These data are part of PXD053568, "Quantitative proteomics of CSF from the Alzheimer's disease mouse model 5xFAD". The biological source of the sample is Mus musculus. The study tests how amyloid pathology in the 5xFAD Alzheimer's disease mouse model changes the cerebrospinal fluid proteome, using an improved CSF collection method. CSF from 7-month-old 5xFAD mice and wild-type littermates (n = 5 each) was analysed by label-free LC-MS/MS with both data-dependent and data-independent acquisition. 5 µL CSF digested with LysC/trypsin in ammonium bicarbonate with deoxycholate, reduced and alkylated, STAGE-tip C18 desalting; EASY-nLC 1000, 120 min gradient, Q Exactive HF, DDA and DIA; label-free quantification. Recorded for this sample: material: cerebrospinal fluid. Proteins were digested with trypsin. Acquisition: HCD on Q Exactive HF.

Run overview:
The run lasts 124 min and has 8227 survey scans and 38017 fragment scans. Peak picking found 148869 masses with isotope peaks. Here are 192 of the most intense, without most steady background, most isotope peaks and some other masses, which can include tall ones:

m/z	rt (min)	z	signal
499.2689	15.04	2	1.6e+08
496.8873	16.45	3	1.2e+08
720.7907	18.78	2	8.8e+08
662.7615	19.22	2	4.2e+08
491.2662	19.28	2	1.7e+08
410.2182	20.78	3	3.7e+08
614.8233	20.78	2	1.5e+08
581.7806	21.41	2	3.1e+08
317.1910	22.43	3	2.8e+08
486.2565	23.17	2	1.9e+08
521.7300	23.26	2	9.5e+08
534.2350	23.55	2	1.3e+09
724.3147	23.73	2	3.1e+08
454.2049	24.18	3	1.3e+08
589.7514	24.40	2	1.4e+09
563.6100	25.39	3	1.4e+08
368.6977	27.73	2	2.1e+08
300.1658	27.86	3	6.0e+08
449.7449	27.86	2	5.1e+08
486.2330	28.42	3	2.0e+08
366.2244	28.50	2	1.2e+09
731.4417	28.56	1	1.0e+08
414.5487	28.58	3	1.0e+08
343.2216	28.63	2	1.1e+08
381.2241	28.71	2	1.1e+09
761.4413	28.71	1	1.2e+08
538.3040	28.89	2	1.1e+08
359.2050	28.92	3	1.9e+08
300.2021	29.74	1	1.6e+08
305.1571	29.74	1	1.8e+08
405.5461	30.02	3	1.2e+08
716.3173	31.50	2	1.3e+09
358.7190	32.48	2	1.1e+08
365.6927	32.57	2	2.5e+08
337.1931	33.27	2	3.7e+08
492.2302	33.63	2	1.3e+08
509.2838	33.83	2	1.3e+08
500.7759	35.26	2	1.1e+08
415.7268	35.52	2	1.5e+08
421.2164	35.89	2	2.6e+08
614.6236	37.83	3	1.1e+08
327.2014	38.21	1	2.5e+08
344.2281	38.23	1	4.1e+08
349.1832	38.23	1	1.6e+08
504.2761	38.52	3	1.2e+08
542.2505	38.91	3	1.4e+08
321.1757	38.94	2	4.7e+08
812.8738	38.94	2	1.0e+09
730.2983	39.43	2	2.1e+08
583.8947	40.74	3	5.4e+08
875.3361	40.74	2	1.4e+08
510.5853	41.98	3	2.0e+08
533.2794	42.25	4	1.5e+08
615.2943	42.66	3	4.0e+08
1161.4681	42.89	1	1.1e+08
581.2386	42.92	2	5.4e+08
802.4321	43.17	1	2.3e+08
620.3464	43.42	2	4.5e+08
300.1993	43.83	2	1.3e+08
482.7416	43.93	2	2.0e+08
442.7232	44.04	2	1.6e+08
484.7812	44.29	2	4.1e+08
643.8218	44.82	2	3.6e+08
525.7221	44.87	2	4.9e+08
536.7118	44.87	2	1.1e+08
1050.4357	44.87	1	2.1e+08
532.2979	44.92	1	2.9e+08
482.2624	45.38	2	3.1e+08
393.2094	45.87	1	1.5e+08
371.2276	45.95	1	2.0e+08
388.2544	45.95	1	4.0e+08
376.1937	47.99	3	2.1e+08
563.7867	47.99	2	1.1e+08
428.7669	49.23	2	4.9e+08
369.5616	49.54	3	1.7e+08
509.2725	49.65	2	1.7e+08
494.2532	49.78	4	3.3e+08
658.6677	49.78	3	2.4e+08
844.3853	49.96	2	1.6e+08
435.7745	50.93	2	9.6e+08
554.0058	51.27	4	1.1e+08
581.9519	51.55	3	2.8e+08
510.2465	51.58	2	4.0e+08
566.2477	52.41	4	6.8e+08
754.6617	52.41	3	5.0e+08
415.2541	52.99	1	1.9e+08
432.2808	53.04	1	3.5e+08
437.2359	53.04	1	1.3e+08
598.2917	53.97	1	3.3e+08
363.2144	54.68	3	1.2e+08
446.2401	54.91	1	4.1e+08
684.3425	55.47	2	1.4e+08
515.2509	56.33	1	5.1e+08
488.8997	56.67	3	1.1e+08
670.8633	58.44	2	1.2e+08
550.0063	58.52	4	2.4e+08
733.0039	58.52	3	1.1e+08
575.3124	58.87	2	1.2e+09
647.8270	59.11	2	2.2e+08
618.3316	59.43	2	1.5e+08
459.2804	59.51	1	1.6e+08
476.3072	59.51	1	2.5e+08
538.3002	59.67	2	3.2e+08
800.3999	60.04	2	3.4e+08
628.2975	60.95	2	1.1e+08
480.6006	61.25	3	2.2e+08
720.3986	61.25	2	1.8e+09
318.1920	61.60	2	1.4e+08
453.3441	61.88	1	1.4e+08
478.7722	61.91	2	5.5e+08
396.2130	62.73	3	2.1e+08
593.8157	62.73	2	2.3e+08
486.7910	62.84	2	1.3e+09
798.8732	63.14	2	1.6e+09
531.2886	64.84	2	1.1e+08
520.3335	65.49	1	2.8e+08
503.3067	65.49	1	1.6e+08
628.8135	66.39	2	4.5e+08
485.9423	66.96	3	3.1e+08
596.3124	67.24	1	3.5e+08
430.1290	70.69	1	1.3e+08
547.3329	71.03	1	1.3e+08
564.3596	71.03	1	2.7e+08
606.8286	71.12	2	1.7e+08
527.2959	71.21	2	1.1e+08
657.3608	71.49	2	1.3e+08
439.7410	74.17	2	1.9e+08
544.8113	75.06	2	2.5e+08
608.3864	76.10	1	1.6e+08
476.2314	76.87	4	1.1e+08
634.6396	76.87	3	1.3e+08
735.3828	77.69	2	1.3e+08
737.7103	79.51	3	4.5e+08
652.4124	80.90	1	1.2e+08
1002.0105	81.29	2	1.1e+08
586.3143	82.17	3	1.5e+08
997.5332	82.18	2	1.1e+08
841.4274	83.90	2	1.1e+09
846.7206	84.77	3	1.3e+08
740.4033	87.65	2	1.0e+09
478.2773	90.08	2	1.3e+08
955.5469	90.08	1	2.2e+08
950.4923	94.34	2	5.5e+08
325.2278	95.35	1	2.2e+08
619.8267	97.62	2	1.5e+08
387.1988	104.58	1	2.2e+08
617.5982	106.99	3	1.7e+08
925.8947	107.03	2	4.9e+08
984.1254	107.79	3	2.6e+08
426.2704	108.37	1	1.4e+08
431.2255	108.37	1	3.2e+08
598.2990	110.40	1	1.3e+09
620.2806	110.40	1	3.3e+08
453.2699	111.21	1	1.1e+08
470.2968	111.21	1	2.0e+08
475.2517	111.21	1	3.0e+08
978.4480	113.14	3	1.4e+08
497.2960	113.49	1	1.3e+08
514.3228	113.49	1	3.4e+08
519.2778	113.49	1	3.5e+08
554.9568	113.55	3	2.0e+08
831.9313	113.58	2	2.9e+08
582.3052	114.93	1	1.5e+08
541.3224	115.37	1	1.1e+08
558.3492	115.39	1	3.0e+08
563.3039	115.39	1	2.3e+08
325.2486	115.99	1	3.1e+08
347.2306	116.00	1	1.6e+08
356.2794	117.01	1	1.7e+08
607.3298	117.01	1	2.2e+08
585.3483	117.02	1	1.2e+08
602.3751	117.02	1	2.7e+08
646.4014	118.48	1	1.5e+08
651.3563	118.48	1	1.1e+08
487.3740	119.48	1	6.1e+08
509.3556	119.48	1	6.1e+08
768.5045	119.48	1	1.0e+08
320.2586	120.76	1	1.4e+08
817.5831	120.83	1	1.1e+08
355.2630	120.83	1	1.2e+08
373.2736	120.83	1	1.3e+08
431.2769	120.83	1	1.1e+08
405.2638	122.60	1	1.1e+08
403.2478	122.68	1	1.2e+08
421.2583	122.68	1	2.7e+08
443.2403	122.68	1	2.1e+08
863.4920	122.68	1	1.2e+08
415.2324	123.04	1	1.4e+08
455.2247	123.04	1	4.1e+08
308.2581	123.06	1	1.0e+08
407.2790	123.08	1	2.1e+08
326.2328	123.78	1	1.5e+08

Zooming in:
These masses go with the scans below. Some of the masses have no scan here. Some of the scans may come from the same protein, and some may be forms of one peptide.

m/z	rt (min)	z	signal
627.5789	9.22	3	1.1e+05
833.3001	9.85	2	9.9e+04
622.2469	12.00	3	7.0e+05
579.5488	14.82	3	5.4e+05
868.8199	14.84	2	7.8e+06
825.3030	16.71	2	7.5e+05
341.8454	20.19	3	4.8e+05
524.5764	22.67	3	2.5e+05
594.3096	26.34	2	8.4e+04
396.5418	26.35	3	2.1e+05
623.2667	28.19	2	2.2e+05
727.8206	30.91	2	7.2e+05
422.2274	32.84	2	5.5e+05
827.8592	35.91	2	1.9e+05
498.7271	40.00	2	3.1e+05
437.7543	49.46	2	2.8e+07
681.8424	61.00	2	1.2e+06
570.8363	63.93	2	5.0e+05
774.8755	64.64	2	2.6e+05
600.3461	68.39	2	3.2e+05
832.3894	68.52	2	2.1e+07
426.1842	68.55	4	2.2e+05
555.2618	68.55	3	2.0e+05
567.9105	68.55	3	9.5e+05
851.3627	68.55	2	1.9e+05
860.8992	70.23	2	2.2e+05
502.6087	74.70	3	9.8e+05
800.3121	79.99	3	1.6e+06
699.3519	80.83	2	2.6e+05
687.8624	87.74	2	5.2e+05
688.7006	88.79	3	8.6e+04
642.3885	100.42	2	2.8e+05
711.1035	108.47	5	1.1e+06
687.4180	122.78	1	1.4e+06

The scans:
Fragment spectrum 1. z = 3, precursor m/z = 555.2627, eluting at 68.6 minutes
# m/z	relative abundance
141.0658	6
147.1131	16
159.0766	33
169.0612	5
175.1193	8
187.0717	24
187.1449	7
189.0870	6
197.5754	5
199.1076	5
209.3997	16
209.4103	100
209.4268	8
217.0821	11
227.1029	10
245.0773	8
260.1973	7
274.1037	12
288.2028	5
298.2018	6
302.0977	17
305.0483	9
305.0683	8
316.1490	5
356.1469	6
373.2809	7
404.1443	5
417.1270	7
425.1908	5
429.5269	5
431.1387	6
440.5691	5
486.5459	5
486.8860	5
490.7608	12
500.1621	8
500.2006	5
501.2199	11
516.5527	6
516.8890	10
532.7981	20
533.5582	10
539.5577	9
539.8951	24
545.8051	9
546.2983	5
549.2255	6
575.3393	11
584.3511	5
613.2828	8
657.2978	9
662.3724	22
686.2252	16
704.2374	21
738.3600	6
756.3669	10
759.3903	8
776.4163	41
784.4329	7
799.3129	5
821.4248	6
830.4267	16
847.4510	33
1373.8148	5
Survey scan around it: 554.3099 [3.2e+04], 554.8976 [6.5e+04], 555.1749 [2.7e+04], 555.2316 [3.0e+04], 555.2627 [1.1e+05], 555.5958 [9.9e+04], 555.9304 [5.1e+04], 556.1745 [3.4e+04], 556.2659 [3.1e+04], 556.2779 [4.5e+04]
Sequence: DADEGDTLANSSDLLK
ID confidence: 99%
Competing matches: none in contention
Peak identities:
ion	m/z
y1	147.1131
a2	159.0766
b2-H2O	169.0612
b2	187.0717
y3^2	187.1449
int DT-CO	189.0870
int DT	217.0821
int DE	245.0773
y2	260.1973
a3	274.1037
b3	302.0977
int SDL	316.1490
y3	373.2809
int NSSD	404.1443
int DEGD	417.1270
b4	431.1387
y5	575.3393
y6	662.3724
b7-H2O	686.2252
b7	704.2374
y7-NH3	759.3903
y7	776.4163
b8-H2O	799.3129
y8-NH3	830.4267
y8	847.4510

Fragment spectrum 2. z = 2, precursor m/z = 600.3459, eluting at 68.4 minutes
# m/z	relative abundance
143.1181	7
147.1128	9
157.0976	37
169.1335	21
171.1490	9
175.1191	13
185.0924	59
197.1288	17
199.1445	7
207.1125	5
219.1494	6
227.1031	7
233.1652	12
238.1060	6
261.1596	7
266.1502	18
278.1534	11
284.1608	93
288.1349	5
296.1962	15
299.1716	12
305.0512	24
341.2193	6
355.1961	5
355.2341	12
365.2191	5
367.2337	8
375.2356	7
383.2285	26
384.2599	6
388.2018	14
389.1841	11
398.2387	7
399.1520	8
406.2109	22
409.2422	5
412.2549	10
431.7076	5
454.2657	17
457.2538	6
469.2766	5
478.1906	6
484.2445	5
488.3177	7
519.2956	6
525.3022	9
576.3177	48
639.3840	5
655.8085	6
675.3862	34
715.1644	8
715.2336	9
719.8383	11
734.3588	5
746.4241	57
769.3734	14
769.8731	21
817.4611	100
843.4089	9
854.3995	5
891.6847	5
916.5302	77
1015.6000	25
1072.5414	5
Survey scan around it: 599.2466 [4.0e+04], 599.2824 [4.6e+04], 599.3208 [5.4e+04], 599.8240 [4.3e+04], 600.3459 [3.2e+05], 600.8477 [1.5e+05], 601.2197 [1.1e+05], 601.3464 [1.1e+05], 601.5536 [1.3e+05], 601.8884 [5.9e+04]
Sequence: SPVVAAVGIQMK
ID confidence: 99%
Competing matches: none in contention
Peak identities:
ion	m/z
y1	147.1128
a2	157.0976
int PV-CO	169.1335
int VV-CO	171.1490
b2	185.0924
int PV	197.1288
int VV	199.1445
b3-H2O	266.1502
y2	278.1534
b3	284.1608
int PVV	296.1962
int GIQ	299.1716
int VVAA	341.2193
a4	355.2341
b4-H2O	365.2191
int PVVA	367.2337
b4	383.2285
y3-H2O	388.2018
y3-NH3	389.1841
int VGIQ	398.2387
y3	406.2109
b5	454.2657
y4	519.2956
b6	525.3022
y5	576.3177
y6	675.3862
y7	746.4241
y8	817.4611
y9	916.5302
y10	1015.6000

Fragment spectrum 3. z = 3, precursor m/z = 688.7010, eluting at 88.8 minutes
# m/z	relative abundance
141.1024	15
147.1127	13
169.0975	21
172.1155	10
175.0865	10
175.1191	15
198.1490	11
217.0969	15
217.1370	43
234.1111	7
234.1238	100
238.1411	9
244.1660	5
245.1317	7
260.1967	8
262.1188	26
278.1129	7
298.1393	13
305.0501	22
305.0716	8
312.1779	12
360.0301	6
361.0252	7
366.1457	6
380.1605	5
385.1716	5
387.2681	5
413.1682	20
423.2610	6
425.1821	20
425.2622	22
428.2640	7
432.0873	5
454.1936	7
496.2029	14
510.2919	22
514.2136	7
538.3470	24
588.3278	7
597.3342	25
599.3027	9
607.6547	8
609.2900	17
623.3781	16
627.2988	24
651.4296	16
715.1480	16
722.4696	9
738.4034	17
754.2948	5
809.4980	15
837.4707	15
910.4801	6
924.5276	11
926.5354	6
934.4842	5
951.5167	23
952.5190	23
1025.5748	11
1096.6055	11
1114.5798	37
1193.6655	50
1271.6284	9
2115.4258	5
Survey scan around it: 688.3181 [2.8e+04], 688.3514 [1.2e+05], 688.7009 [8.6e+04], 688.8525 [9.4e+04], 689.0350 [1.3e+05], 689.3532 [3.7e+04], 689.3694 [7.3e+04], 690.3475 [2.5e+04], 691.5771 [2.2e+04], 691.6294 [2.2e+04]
Sequence: MLPAEDTLPATDSALILHR
ID confidence: 99%
Competing matches: none in contention
Peak identities:
ion	m/z
y1	175.1191
a2	217.1370
b2	245.1317
int PAE	298.1393
y2	312.1779
int PATD	385.1716
int PAED	413.1682
y3	425.2622
int PAEDT	514.2136
y4	538.3470
y11-H2O^2	588.3278
y11^2	597.3342
int PAEDTL	627.2988
y5	651.4296
y6	722.4696
y7	809.4980
y17^2	910.4801
y8	924.5276
y9	1025.5748
y10	1096.6055
y11	1193.6655

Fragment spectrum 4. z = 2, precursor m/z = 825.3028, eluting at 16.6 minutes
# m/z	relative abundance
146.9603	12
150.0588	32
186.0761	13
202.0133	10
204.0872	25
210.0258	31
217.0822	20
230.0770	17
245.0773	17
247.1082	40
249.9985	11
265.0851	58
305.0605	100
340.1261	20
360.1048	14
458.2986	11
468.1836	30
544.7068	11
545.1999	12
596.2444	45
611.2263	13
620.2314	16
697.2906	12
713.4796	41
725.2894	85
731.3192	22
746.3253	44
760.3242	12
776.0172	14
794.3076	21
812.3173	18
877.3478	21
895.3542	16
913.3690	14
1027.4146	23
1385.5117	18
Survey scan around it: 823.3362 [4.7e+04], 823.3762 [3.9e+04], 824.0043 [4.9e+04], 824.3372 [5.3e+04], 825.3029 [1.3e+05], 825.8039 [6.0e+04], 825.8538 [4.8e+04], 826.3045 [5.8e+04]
Sequence: DSHQQESTNNDEDM
ID confidence: 99%
Competing matches: none in contention
Peak identities:
ion	m/z
y1	150.0588
int ES	217.0822
int ND	230.0770
int DE	245.0773
y2	265.0851
b3	340.1261
int DED	360.1048
b4	468.1836
b5	596.2444
b11-NH3^2	620.2314
a6	697.2906
b6	725.2894
b7-H2O	794.3076
b7	812.3173
b8-H2O	895.3542
b8	913.3690
b9	1027.4146
b12	1385.5117

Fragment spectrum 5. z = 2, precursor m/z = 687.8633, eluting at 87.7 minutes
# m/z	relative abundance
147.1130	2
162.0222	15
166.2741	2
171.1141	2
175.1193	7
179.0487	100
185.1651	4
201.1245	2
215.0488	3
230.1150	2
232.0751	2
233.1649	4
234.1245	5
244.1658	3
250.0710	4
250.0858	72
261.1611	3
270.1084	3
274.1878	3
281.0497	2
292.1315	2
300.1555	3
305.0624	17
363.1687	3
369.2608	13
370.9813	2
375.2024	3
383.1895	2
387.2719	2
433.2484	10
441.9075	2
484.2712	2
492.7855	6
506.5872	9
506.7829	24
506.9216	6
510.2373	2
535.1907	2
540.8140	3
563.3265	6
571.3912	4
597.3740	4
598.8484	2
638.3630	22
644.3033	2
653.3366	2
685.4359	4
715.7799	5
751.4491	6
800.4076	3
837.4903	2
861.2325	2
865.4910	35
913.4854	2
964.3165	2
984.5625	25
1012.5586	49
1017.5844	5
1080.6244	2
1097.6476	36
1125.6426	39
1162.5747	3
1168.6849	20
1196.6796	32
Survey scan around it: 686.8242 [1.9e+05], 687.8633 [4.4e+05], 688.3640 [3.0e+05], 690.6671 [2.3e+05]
Sequence: LVRPGDINFLAC[Carbamidomethyl]
ID confidence: 99%
Competing matches: none in contention
Peak identities:
ion	m/z
y1	179.0487
a2	185.1651
y2-H2O	232.0751
int FL-CO	233.1649
y2	250.0858
int FL	261.1611
int PGD	270.1084
y3	363.1687
b3	369.2608
int INF	375.2024
b8^2	433.2484
b9^2	506.7829
y4	510.2373
b10^2	563.3265
b11^2	598.8484
b6	638.3630
int PGDINF	644.3033
b7	751.4491
a8	837.4903
b8	865.4910
a9	984.5625
b9	1012.5586
a10	1097.6476
b10	1125.6426
y10	1162.5747
a11	1168.6849
b11	1196.6796

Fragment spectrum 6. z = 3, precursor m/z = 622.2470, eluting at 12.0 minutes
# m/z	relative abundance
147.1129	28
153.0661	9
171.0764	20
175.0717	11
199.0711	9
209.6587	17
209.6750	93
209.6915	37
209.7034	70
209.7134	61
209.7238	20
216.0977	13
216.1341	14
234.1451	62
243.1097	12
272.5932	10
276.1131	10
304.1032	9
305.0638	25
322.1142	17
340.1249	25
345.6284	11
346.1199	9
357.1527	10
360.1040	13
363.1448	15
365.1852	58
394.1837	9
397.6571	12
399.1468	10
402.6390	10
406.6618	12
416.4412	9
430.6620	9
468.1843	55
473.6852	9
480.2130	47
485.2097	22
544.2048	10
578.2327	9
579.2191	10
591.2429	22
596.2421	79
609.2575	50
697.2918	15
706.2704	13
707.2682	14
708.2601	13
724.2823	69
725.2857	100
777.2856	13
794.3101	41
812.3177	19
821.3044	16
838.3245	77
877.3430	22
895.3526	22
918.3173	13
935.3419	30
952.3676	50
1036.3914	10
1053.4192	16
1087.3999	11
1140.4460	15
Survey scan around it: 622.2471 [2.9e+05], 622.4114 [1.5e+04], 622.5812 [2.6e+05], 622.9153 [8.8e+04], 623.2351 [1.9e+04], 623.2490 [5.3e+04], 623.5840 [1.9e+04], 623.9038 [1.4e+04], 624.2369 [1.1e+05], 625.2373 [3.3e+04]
Compared with scan 4, the neutral mass is about 215.13 Da heavier. Shared peaks include scan 4's b3, b4, b5, b6 and b7. Moved by the same mass: scan 4's y1 to 365.1852 (y3 here), y2 to 480.2130 (y4 here).
Sequence: DSHQQESTNNDEDMSK
ID confidence: 99%
Competing matches: none in contention
Peak identities:
ion	m/z
y1	147.1129
a2	175.0717
int TN	216.0977
y2-H2O	216.1341
y2	234.1451
b3-H2O	322.1142
b3	340.1249
int DED	360.1040
b6^2	363.1448
y3	365.1852
int HQQ	394.1837
b7-H2O^2	397.6571
b7^2	406.6618
b4	468.1843
y4	480.2130
b5-H2O	578.2327
b5-NH3	579.2191
y5-H2O	591.2429
b5	596.2421
y5	609.2575
a6	697.2918
y6-H2O	706.2704
b6-H2O	707.2682
b6-NH3	708.2601
y6	724.2823
b6	725.2857
b7-H2O	794.3101
b7	812.3177
y7-NH3	821.3044
y7	838.3245
b8-H2O	895.3526
y8-NH3	935.3419
y8	952.3676
y9-NH3	1036.3914
y9	1053.4192
y10	1140.4460

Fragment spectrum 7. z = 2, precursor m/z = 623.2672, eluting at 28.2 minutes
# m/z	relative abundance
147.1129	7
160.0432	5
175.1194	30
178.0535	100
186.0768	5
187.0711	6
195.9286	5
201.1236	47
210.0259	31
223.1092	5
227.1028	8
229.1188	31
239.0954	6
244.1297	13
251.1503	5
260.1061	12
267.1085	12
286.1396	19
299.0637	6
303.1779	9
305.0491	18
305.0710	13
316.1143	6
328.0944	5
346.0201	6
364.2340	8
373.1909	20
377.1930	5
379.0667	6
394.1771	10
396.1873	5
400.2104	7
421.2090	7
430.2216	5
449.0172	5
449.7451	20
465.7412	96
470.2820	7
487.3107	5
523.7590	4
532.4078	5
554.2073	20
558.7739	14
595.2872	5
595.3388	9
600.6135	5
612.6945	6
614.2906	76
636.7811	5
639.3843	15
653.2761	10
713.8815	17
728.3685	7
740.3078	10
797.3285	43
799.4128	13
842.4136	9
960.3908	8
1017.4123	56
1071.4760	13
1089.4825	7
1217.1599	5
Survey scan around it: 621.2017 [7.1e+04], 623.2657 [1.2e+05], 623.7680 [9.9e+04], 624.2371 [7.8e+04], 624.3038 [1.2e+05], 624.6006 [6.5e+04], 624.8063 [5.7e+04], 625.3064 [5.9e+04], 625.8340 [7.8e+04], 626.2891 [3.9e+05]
Sequence: VEGYGSVC[Carbamidomethyl]SC[Carbamidomethyl]K
ID confidence: 99%
Competing matches: none in contention
Peak identities:
ion	m/z
y1	147.1129
a2	201.1236
b2	229.1188
int GSV	244.1297
b3	286.1396
y3	394.1771
y4	554.2073
y5	653.2761
y6	740.3078
y7	797.3285
y8	960.3908
y9	1017.4123

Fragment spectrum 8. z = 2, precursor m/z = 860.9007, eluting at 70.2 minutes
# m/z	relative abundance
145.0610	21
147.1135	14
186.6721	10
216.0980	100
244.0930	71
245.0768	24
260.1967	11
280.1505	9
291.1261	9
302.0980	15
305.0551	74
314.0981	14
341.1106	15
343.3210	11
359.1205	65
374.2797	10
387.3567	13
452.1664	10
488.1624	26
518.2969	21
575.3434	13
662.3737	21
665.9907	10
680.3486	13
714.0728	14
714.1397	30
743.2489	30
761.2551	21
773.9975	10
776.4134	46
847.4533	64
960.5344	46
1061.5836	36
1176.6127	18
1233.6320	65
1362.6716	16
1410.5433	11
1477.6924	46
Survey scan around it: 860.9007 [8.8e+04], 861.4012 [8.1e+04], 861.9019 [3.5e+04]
Against scan 1, this peptide measures about 57.02 Da heavier. Shared peaks include scan 1's y1, y2, y5, y6, y7 and y8. Shifted by that mass: that scan's b2 to 244.0930, b3 to 359.1205, b4 to 488.1624, b7 to 761.2551.
Sequence: [Carbamidomethyl]-DADEGDTLANSSDLLK
ID confidence: 65%
Competing matches: D[Carbamidomethyl]ADEGDTLANSSDLLK, probability 10%
Too few site-determining ions to place the modification firmly.
Peak identities, assuming the first:
ion	m/z
a1	145.0610
y1	147.1135
a2	216.0980
b2	244.0930
int DE	245.0768
y2	260.1967
int DEG	302.0980
b3-H2O	341.1106
b3	359.1205
b4	488.1624
y5	575.3434
y6	662.3737
b7-H2O	743.2489
b7	761.2551
y7	776.4134
y8	847.4533
y9	960.5344
y10	1061.5836
y11	1176.6127
y12	1233.6320
y13	1362.6716
y14	1477.6924

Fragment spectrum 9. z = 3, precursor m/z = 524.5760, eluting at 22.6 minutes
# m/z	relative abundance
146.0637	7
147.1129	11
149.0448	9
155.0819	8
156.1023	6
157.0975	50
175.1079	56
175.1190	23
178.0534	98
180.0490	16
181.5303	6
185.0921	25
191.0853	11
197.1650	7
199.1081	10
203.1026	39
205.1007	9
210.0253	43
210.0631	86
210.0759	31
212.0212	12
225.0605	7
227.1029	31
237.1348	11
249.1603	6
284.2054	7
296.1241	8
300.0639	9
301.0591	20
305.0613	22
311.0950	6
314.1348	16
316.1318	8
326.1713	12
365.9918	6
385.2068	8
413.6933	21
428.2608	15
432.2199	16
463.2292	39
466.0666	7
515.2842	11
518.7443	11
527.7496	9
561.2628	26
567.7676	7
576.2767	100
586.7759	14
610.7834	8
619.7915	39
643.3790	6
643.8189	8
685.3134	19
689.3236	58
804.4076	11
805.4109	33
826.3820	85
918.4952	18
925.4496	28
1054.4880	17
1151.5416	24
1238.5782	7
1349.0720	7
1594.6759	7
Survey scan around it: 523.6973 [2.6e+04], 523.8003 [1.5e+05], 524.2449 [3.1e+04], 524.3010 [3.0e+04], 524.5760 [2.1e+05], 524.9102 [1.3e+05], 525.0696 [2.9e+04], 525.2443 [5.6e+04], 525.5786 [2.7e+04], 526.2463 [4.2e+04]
Sequence: TTMSPEVHQEQER
ID confidence: 99%
Competing matches: none in contention
Peak identities:
ion	m/z
a2	175.1079
y1	175.1190
b2-H2O	185.0921
int PE-CO	199.1081
b2	203.1026
int PE	227.1029
int VH	237.1348
int SPE-H2O	296.1241
int SPE	314.1348
b3-H2O	316.1318
int PEV	326.1713
y6^2	413.6933
y3	432.2199
y7^2	463.2292
y8-H2O^2	518.7443
y8^2	527.7496
y4	561.2628
y9-NH3^2	567.7676
y9^2	576.2767
y10-H2O^2	610.7834
y10^2	619.7915
y11^2	685.3134
y5	689.3236
y6	826.3820
y7	925.4496
y8	1054.4880
y9	1151.5416
y10	1238.5782

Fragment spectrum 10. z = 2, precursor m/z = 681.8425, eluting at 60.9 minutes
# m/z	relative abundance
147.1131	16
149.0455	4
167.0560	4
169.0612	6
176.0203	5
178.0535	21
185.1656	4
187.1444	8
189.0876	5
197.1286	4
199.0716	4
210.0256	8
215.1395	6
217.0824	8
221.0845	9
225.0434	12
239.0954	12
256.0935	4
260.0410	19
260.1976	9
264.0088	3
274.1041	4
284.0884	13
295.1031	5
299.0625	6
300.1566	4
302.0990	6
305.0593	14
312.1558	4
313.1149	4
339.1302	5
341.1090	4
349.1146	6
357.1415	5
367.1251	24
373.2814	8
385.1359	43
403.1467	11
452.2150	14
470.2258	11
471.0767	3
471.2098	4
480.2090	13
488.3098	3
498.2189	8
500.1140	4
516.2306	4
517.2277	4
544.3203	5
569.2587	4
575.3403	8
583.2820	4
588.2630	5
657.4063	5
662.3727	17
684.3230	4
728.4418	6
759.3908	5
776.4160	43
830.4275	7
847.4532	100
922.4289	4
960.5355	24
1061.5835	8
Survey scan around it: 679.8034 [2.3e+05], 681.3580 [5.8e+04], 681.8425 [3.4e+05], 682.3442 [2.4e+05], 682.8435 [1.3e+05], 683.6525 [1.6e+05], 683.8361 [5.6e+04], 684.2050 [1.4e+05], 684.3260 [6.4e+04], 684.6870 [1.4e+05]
Relative to scan 1, this peptide measures about 301.10 Da lighter. The peaks in common include scan 1's y1, y2, y3, y5, y6, y7 and y8. Shifted by that mass: scan 1's b7 to 403.1467 (b4 here).
Sequence: EGDTLANSSDLLK
ID confidence: 99%
Competing matches: none in contention
Peak identities:
ion	m/z
y1	147.1131
b2-H2O	169.0612
int TL-CO	187.1444
int DT-CO	189.0876
int TL-H2O	197.1286
int DT-H2O	199.0716
int TL	215.1395
int DT	217.0824
y2	260.1976
a3	274.1041
b3-H2O	284.0884
b3	302.0990
y3	373.2814
b4-H2O	385.1359
b4	403.1467
y4	488.3098
b5-H2O	498.2189
b5	516.2306
b6-H2O	569.2587
y5	575.3403
y6	662.3727
y7-NH3	759.3908
y7	776.4160
y8-NH3	830.4275
y8	847.4532
y9	960.5355
y10	1061.5835

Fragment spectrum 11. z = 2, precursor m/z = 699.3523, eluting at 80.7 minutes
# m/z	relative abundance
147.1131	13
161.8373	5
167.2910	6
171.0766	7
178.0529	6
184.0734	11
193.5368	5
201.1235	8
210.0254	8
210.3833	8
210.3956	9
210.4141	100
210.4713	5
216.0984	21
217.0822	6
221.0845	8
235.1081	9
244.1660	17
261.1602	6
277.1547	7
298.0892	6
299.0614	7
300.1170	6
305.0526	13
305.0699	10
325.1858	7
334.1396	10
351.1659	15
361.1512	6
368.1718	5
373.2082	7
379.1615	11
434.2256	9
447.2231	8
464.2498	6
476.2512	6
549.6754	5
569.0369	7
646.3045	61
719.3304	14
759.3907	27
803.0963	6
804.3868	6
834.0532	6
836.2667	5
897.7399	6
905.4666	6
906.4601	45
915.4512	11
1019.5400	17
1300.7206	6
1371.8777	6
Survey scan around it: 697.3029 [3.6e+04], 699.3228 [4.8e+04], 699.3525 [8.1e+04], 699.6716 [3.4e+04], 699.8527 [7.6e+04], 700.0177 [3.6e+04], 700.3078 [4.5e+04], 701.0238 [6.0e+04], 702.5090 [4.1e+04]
Sequence: SGAYLFLPDSEAK
ID confidence: 99%
Competing matches: none in contention
Peak identities:
ion	m/z
y1	147.1131
y2-NH3	201.1235
b3	216.0984
int PDS	300.1170
a4	351.1659
b4-H2O	361.1512
b4	379.1615
y4	434.2256
y6	646.3045
y7	759.3907
y8	906.4601
y9	1019.5400

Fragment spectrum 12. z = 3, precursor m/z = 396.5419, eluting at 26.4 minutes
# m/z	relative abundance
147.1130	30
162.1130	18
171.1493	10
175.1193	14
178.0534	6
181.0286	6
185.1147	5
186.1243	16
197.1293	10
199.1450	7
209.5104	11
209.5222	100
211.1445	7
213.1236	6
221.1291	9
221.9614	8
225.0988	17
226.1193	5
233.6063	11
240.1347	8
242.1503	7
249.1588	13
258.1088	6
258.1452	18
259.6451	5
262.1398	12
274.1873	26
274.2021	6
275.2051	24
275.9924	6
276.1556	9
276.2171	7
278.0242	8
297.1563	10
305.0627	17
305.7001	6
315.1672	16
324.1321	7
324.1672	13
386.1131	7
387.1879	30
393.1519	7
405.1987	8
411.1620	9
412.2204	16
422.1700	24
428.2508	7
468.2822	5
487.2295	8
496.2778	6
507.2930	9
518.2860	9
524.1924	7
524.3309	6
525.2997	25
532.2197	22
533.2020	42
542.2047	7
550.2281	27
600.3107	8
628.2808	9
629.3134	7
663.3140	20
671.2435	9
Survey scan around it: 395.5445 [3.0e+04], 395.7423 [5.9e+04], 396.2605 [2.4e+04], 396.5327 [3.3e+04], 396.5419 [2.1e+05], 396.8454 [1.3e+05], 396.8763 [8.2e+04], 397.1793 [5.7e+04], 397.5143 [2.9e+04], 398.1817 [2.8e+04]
Sequence: GKEPLLQC[Carbamidomethyl]DK
ID confidence: 99%
Competing matches: none in contention
Peak identities:
ion	m/z
y1	147.1130
b2	186.1243
y2	262.1398
b3-H2O	297.1563
b3	315.1672
b4	412.2204
y3	422.1700
int KEPL	468.2822
b5-H2O	507.2930
b5	525.2997
y4-H2O	532.2197
y4-NH3	533.2020
y4	550.2281
y5	663.3140

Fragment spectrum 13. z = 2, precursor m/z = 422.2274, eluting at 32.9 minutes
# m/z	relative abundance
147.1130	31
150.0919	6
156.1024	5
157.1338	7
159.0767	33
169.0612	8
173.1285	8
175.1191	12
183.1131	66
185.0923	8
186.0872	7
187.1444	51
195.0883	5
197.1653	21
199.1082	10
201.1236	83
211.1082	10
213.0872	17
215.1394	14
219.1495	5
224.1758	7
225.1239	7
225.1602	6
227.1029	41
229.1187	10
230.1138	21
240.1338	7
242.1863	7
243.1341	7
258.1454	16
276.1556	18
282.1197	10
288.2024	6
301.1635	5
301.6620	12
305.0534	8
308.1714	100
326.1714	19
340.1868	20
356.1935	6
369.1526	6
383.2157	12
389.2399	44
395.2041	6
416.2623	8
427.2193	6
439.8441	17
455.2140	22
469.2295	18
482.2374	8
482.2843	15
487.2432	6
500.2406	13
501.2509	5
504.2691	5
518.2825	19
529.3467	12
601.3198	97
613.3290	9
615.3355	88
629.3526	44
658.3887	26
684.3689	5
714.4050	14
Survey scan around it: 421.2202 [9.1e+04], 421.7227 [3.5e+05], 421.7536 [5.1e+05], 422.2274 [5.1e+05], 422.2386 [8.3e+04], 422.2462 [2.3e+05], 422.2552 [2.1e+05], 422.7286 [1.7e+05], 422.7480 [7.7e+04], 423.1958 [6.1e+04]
Sequence: EVPEIEK
ID confidence: 99%
Competing matches: none in contention
Peak identities:
ion	m/z
y1	147.1130
a2	201.1236
b2-H2O	211.1082
b2	229.1187
y2-H2O	258.1454
y2	276.1556
y5^2	308.1714
b3	326.1714
int PEI	340.1868
y3	389.2399
a4	427.2193
b4	455.2140
int PEIE	469.2295
y4-NH3	501.2509
y4	518.2825
y5	615.3355
y6	714.4050

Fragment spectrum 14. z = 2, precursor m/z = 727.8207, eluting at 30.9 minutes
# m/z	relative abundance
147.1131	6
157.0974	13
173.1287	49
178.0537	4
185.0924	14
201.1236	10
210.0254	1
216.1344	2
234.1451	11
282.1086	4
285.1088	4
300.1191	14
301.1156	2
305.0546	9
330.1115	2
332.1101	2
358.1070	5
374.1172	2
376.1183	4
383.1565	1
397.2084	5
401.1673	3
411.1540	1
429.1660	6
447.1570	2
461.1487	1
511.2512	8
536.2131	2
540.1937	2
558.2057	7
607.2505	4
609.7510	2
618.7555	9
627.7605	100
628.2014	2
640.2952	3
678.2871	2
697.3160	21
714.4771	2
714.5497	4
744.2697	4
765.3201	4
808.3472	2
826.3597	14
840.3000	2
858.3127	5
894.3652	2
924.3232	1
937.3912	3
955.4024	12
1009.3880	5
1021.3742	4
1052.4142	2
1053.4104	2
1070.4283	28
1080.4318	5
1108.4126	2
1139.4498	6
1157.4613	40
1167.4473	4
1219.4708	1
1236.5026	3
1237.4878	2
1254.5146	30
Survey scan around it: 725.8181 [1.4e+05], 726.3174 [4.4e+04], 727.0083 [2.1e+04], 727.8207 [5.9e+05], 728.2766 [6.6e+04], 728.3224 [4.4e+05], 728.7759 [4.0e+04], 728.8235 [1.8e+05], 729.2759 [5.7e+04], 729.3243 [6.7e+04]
Sequence: SLPSDEEGENYSK
ID confidence: 99%
Competing matches: none in contention
Peak identities:
ion	m/z
y1	147.1131
int PS-CO	157.0974
a2	173.1287
int PS	185.0924
b2	201.1236
y2-H2O	216.1344
y2	234.1451
int PSD-H2O	282.1086
int PSD	300.1191
int GEN	301.1156
int SDE	332.1101
int DEE	374.1172
y3	397.2084
int SDEE	461.1487
y4	511.2512
int PSDEE	558.2057
y11-H2O^2	618.7555
y11^2	627.7605
y5	640.2952
y6	697.3160
y7-H2O	808.3472
y7	826.3597
y8-H2O	937.3912
y8	955.4024
y9-H2O	1052.4142
y9-NH3	1053.4104
y9	1070.4283
y10-H2O	1139.4498
y10	1157.4613
y11-H2O	1236.5026
y11-NH3	1237.4878
y11	1254.5146

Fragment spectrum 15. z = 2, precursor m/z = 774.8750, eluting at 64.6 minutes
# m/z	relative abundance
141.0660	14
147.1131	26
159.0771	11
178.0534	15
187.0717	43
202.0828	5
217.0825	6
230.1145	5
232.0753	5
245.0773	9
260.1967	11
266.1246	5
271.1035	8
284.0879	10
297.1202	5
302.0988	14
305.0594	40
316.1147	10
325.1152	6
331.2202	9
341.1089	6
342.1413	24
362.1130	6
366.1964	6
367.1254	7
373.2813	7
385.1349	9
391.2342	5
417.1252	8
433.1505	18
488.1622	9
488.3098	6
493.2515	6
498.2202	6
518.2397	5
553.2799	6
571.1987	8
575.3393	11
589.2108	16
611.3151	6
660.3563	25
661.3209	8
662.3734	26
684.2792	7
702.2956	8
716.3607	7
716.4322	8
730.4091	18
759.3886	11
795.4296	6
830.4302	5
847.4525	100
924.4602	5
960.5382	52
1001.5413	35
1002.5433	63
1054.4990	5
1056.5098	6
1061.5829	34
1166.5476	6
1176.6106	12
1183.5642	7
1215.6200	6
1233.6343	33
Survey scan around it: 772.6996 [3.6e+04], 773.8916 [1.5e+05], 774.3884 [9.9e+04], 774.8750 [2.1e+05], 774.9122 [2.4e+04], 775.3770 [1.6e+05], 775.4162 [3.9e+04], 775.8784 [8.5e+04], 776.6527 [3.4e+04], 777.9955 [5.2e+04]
Compared with scan 1, the neutral mass is about 115.03 Da lighter. Recurring here: that scan's y1, y2, y3, y5, y6 and y8. Moved by the same mass: that scan's b3 to 187.0717 (b2 here), b4 to 316.1147 (b3 here), b7 to 589.2108 (b6 here).
Sequence: ADEGDTLANSSDLLK
ID confidence: 99%
Competing matches: none in contention
Peak identities:
ion	m/z
y1	147.1131
a2	159.0771
b2	187.0717
int NS	202.0828
int DT	217.0825
int DE	245.0773
y2	260.1967
int DEG-H2O	284.0879
int DEG	302.0988
b3	316.1147
y3	373.2813
int DEGD	417.1252
b5	488.1622
y4	488.3098
b6-H2O	571.1987
y5	575.3393
b6	589.2108
y6	662.3734
b7-H2O	684.2792
b7	702.2956
y7-NH3	759.3886
y8-NH3	830.4302
y8	847.4525
y9	960.5382
y10	1061.5829
y11	1176.6106
y12-H2O	1215.6200
y12	1233.6343

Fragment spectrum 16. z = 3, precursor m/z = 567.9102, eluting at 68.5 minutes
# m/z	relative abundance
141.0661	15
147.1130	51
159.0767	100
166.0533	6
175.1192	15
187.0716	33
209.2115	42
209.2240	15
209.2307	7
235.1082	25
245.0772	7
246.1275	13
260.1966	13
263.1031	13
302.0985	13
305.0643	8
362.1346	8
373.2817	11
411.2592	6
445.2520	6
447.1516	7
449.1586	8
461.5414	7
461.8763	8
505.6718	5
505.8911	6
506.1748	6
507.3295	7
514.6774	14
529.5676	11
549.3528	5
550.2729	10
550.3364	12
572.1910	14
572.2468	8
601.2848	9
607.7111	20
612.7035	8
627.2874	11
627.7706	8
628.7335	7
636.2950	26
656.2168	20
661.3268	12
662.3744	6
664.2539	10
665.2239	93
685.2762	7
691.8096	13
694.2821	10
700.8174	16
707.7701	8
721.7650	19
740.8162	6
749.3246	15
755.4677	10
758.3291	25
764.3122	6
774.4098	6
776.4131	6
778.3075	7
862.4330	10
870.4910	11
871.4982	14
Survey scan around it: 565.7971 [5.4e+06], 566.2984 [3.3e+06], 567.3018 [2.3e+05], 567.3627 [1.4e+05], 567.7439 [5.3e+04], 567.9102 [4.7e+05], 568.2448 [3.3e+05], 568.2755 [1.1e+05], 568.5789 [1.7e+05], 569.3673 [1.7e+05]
Relative to scan 1, the neutral mass is about 37.94 Da heavier. The peaks in common include scan 1's b2, b3, y1, y2, y3, y6 and y7.
Sequence: DADEGDTLANSSDLLK and a calcium ion in place of two protons (+37.947 Da), position not fixed by the fragments
ID confidence: 90%
Competing matches: none in contention
Peak identities:
ion	m/z
y1	147.1130
a2	159.0767
b2	187.0716
y2	260.1966
b3	302.0985
y3	373.2817
y14^3	505.8911
y15^3	529.5676
y12-H2O^2	627.2874
y12^2	636.2950
y6	662.3744
y13-H2O^2	691.8096
y13^2	700.8174
y14-H2O^2	749.3246
y14^2	758.3291
y7	776.4131

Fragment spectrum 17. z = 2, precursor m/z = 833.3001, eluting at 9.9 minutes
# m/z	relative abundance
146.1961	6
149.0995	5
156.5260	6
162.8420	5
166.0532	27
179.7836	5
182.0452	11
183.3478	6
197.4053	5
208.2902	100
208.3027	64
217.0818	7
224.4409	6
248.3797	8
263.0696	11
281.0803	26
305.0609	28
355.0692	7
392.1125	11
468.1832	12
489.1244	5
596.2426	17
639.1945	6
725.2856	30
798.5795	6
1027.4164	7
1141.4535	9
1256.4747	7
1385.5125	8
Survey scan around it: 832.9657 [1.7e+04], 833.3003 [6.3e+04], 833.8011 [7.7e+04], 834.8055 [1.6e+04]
Relative to scan 4, the neutral mass is about 15.99 Da heavier. The peaks in common include scan 4's b4, b5, b6, b9 and b12. Moved by the same mass: scan 4's y1 to 166.0532, y2 to 281.0803.
Sequence: DSHQQESTNNDEDM[Oxidation]
ID confidence: 99%
Competing matches: none in contention
Peak identities:
ion	m/z
y1	166.0532
y2-CH4SO	217.0818
y2-H2O	263.0696
y2	281.0803
y3-H2O	392.1125
b4	468.1832
b5	596.2426
y5	639.1945
b6	725.2856
b9	1027.4164
b10	1141.4535
b11	1256.4747
b12	1385.5125

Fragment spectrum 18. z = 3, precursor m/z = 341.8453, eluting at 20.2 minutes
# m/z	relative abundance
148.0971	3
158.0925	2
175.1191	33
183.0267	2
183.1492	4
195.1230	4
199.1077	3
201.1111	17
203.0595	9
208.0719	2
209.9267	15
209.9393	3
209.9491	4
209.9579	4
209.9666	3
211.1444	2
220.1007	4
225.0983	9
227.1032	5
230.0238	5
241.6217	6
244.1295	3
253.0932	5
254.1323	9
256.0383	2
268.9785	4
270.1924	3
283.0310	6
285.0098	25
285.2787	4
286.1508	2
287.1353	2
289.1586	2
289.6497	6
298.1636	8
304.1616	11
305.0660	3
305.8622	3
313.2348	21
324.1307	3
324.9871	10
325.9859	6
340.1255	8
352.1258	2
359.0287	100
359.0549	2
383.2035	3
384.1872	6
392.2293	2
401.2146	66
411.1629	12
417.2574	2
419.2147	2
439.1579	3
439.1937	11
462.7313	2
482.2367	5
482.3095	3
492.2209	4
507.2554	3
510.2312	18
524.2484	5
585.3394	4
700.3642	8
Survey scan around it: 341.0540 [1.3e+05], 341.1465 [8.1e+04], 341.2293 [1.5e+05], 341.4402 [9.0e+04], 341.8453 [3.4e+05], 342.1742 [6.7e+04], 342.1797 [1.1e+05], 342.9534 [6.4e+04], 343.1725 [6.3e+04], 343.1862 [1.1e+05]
Sequence: VSHDALPER
ID confidence: 99%
Competing matches: none in contention
Peak identities:
ion	m/z
y1-NH3	158.0925
y1	175.1191
y3^2	201.1111
b4^2	220.1007
y2-H2O	286.1508
y2-NH3	287.1353
y2	304.1616
int HDA	324.1307
int SHD	340.1255
y3-H2O	383.2035
y3-NH3	384.1872
y3	401.2146
int SHDA	411.1629
y7^2	419.2147
b4	439.1937
y8^2	462.7313
a5	482.2367
b5-H2O	492.2209
b5	510.2312
y5	585.3394
y6	700.3642

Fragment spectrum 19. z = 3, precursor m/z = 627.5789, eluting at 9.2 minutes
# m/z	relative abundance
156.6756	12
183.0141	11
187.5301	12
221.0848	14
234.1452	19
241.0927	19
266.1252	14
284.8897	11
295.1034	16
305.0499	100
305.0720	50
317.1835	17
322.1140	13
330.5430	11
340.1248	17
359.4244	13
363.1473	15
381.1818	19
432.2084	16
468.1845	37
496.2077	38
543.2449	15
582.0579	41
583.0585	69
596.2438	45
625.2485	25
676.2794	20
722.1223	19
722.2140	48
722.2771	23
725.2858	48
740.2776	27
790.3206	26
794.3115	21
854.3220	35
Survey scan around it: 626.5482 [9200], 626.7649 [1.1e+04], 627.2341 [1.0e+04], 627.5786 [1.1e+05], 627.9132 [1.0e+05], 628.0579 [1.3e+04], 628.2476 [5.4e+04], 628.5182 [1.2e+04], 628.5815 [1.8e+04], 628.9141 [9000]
Compared with scan 6, this peptide measures about 16.00 Da heavier. Shared peaks include that scan's b3, b4, b5, b6, b6^2 and y2. Moved by the same mass: that scan's y3 to 381.1818, y4 to 496.2077, y5 to 625.2485, y6 to 740.2776, y7 to 854.3220.
Sequence: DSHQQESTNNDEDM[Oxidation]SK
ID confidence: 99%
Competing matches: none in contention
Peak identities:
ion	m/z
y2	234.1452
int HQ	266.1252
y3-CH4SO	317.1835
b3-H2O	322.1140
b3	340.1248
b6^2	363.1473
y3	381.1818
y4-CH4SO	432.2084
b4	468.1845
y4	496.2077
b5	596.2438
y5	625.2485
y6-CH4SO	676.2794
b6	725.2858
y6	740.2776
y7-CH4SO	790.3206
b7-H2O	794.3115
y7	854.3220

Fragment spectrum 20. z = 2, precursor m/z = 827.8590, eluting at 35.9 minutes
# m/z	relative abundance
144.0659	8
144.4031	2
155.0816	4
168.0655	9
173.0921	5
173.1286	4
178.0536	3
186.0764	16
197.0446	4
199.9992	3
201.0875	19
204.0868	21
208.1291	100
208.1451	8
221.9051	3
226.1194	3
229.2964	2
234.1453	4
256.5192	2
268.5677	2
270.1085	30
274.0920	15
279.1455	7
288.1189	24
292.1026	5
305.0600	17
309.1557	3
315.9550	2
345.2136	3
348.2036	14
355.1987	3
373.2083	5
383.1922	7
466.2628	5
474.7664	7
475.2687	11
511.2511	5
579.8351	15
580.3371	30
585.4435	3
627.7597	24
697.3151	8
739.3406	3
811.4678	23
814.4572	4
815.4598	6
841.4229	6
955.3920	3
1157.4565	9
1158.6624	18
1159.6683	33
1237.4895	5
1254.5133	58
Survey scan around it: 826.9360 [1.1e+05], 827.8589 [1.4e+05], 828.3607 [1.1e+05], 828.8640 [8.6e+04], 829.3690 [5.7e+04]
Compared with scan 14, this peptide measures about 200.08 Da heavier. Shared peaks include that scan's y2, y4, y6, y8, y10, y11 and y11^2.
Sequence: AESLPSDEEGENYSK
ID confidence: 99%
Competing matches: none in contention
Peak identities:
ion	m/z
a2	173.0921
b2	201.0875
y2	234.1453
b3-H2O	270.1085
b3	288.1189
b4-H2O	383.1922
y4	511.2511
y11^2	627.7597
y6	697.3151
y8	955.3920
y10	1157.4565
y11-NH3	1237.4895
y11	1254.5133

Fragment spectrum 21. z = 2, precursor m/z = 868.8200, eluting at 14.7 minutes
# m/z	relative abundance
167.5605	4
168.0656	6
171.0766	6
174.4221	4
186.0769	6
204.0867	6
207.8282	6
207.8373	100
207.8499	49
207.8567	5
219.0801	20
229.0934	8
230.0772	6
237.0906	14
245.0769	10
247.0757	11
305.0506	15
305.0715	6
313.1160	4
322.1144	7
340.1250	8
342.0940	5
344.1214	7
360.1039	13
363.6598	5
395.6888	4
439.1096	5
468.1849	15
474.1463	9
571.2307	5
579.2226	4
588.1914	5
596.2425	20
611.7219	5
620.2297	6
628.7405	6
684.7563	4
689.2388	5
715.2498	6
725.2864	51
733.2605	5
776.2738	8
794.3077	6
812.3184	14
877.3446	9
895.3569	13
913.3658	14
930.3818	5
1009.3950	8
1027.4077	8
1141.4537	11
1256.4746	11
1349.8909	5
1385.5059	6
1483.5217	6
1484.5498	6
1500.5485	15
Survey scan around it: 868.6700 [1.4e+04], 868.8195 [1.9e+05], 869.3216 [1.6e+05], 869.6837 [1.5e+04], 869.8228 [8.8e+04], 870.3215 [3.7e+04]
Compared with scan 4, the neutral mass is about 87.03 Da heavier. Shared peaks include scan 4's b3, b4, b5, b6, b7, b8 and b9. Moved by the same mass: scan 4's y1 to 237.0906 (y2 here).
Sequence: DSHQQESTNNDEDMS
ID confidence: 99%
Competing matches: none in contention
Peak identities:
ion	m/z
y2-H2O	219.0801
int NN	229.0934
int ND	230.0772
y2	237.0906
int DE	245.0769
int DM	247.0757
b3-H2O	322.1144
b3	340.1250
int DED-H2O	342.0940
int NND	344.1214
int DED	360.1039
b4	468.1849
int NDED	474.1463
b10^2	571.2307
b5	596.2425
b11-NH3^2	620.2297
b11^2	628.7405
b12-NH3^2	684.7563
b6	725.2864
b7-H2O	794.3077
b7	812.3184
b8-H2O	895.3569
b8	913.3658
b9-H2O	1009.3950
b9	1027.4077
b10	1141.4537
b11	1256.4746
b13-NH3	1483.5217
b13	1500.5485

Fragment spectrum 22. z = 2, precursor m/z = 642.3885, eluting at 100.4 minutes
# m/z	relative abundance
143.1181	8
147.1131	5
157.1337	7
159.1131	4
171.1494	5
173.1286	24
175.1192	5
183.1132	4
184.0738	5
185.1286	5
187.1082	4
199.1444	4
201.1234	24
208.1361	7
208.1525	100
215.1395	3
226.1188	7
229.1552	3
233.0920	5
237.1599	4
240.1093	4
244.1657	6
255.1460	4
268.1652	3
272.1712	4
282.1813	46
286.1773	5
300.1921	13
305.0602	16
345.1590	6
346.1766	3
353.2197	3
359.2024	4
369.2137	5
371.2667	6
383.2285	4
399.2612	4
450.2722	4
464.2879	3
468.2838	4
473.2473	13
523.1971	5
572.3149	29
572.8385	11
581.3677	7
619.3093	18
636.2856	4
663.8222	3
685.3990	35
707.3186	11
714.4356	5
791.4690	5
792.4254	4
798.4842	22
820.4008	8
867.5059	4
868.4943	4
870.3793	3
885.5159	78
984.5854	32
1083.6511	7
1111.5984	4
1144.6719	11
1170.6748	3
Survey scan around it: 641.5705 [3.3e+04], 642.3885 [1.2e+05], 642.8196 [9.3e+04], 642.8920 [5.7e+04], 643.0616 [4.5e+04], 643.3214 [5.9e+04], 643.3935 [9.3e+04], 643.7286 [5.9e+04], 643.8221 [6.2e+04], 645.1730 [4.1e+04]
Sequence: LSVVSLLVNSPR
ID confidence: 99%
Competing matches: none in contention
Peak identities:
ion	m/z
int SV-CO	159.1131
int VV-CO	171.1494
a2	173.1286
y1	175.1192
b2-H2O	183.1132
int SV	187.1082
int VV	199.1444
b2	201.1234
y2-NH3	255.1460
int SVV-H2O	268.1652
y2	272.1712
b3-H2O	282.1813
int SVV	286.1773
b3	300.1921
y3	359.2024
a4	371.2667
b4	399.2612
b5-H2O	468.2838
y4	473.2473
y5	572.3149
b6-H2O	581.3677
y6	685.3990
y7	798.4842
y8-H2O	867.5059
y8-NH3	868.4943
y8	885.5159
y9	984.5854
y10	1083.6511
y11	1170.6748

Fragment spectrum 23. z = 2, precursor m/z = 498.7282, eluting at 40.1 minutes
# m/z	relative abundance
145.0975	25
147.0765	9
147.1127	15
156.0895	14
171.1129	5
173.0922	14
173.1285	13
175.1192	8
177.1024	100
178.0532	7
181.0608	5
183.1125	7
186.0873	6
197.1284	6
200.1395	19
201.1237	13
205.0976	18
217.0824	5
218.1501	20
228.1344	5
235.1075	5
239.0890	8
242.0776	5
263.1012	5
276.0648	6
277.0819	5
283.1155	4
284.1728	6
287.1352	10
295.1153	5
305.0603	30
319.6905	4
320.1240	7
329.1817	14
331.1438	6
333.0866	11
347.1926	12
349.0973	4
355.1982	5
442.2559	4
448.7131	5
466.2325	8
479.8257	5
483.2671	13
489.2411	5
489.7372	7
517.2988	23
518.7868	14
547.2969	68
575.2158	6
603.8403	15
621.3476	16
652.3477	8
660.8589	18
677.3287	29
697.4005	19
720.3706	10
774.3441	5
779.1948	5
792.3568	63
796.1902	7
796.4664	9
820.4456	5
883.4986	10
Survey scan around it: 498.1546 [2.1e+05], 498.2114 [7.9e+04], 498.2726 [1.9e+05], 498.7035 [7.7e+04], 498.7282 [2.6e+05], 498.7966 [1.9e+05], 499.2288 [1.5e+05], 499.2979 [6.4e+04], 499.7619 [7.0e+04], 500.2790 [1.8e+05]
Sequence: GFDC[Carbamidomethyl]GLEAK
ID confidence: 99%
Competing matches: none in contention
Peak identities:
ion	m/z
y1	147.1127
a2	177.1024
y2-H2O	200.1395
y2-NH3	201.1237
b2	205.0976
y2	218.1501
b3	320.1240
y3-H2O	329.1817
int C[Carbamidomethyl]GL	331.1438
int DC[Carbamidomethyl]G	333.0866
y3	347.1926
y5	517.2988
y6	677.3287
y7-H2O	774.3441
y7	792.3568

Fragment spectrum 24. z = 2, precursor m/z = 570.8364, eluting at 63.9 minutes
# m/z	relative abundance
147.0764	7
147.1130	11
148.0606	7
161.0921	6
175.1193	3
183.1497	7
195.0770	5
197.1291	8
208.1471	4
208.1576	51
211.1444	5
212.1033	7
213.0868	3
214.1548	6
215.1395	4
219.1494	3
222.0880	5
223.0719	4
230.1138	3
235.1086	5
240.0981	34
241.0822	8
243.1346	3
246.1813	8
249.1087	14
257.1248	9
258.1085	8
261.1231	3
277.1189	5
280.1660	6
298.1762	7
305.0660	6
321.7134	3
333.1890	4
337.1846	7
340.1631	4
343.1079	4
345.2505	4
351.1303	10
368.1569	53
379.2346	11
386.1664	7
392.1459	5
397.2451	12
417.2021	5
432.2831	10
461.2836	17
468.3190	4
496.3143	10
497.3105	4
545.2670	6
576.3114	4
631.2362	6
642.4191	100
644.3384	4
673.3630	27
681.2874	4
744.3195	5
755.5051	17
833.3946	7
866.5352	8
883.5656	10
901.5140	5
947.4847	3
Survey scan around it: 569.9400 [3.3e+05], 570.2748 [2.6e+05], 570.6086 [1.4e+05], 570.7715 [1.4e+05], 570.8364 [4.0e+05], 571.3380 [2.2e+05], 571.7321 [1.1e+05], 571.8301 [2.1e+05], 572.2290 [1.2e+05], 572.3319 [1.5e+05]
Sequence: EQQIPLSVVK
ID confidence: 99%
Competing matches: none in contention
Peak identities:
ion	m/z
y1	147.1130
int IP-CO	183.1497
int IP	211.1444
a2	230.1138
b2-H2O	240.0981
b2-NH3	241.0822
y2	246.1813
int QQ	257.1248
b2	258.1085
int PLS-H2O	280.1660
int PLS	298.1762
y6^2	321.7134
y3	345.2505
b3-H2O	368.1569
b3	386.1664
int PLSV	397.2451
y4	432.2831
int PLSVV	496.3143
y9-H2O^2	497.3105
y6	642.4191
y7	755.5051
y8-NH3	866.5352
y8	883.5656

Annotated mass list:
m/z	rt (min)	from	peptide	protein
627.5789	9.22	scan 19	DSHQQESTNNDEDM[Oxidation]SK	Penk
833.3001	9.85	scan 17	DSHQQESTNNDEDM[Oxidation]	Penk
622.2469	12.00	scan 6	DSHQQESTNNDEDMSK	Penk
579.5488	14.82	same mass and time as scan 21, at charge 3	DSHQQESTNNDEDMS	Penk
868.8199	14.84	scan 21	DSHQQESTNNDEDMS	Penk
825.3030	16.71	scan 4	DSHQQESTNNDEDM	Penk
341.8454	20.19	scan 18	VSHDALPER	Man2a2
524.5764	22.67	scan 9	TTMSPEVHQEQER	Man2a2
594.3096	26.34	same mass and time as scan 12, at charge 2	GKEPLLQC[Carbamidomethyl]DK	Cacna2d3
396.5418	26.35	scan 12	GKEPLLQC[Carbamidomethyl]DK	Cacna2d3
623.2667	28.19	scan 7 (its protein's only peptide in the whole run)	VEGYGSVC[Carbamidomethyl]SC[Carbamidomethyl]K	Pomgnt1 (rests on one peptide)
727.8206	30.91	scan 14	SLPSDEEGENYSK	Penk
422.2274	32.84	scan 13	EVPEIEK	Penk
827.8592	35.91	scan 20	AESLPSDEEGENYSK	Penk
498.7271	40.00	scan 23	GFDC[Carbamidomethyl]GLEAK	Man2a2
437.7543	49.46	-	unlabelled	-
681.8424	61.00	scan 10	EGDTLANSSDLLK	Penk
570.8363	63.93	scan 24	EQQIPLSVVK	Cacna2d3
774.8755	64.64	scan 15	ADEGDTLANSSDLLK	Penk
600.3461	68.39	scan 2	SPVVAAVGIQMK	Cacna2d3
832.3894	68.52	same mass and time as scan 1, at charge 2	DADEGDTLANSSDLLK	Penk
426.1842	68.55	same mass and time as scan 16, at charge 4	DADEGDTLANSSDLLK plus a calcium ion in place of two protons (+37.947 Da), site not determined	Penk
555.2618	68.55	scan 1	DADEGDTLANSSDLLK	Penk
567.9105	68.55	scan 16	DADEGDTLANSSDLLK plus a calcium ion in place of two protons (+37.947 Da), site not determined	Penk
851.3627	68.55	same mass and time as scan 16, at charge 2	DADEGDTLANSSDLLK + a calcium ion in place of two protons (+37.947 Da) (site open)	Penk
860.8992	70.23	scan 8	[Carbamidomethyl]-DADEGDTLANSSDLLK (uncertain)	Penk, if the peptide is right
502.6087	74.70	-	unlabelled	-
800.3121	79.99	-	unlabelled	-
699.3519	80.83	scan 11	SGAYLFLPDSEAK	Man2a2
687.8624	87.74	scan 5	LVRPGDINFLAC[Carbamidomethyl]	Penk
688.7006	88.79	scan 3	MLPAEDTLPATDSALILHR	Man2a2
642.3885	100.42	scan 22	LSVVSLLVNSPR	Man2a2
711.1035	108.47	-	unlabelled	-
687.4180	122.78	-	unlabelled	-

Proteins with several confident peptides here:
- Scans 1, 4, 5, 6, 10, 13, 14, 15, 16, 17, 19, 20 and 21: 10 peptides of Proenkephalin-A (Penk, P22005). These scans cover residues 37-48, 143-158, 170-185 and 239-260 of its 268 residues. Scan 8 may belong here too.
- Scans 2, 12 and 24: 3 peptides of Voltage-dependent calcium channel subunit alpha-2/delta-3 (Cacna2d3, Q9Z1L5). These scans cover residues 34-43, 679-688 and 812-823 of its 1091 residues.
- Scans 3, 9, 11, 18, 22 and 23: 6 peptides of Alpha-mannosidase 2x (Man2a2, Q8BRK9). These scans cover residues 630-638, 661-672, 811-823, 994-1006, 1062-1080 and 1082-1090 of its 1152 residues.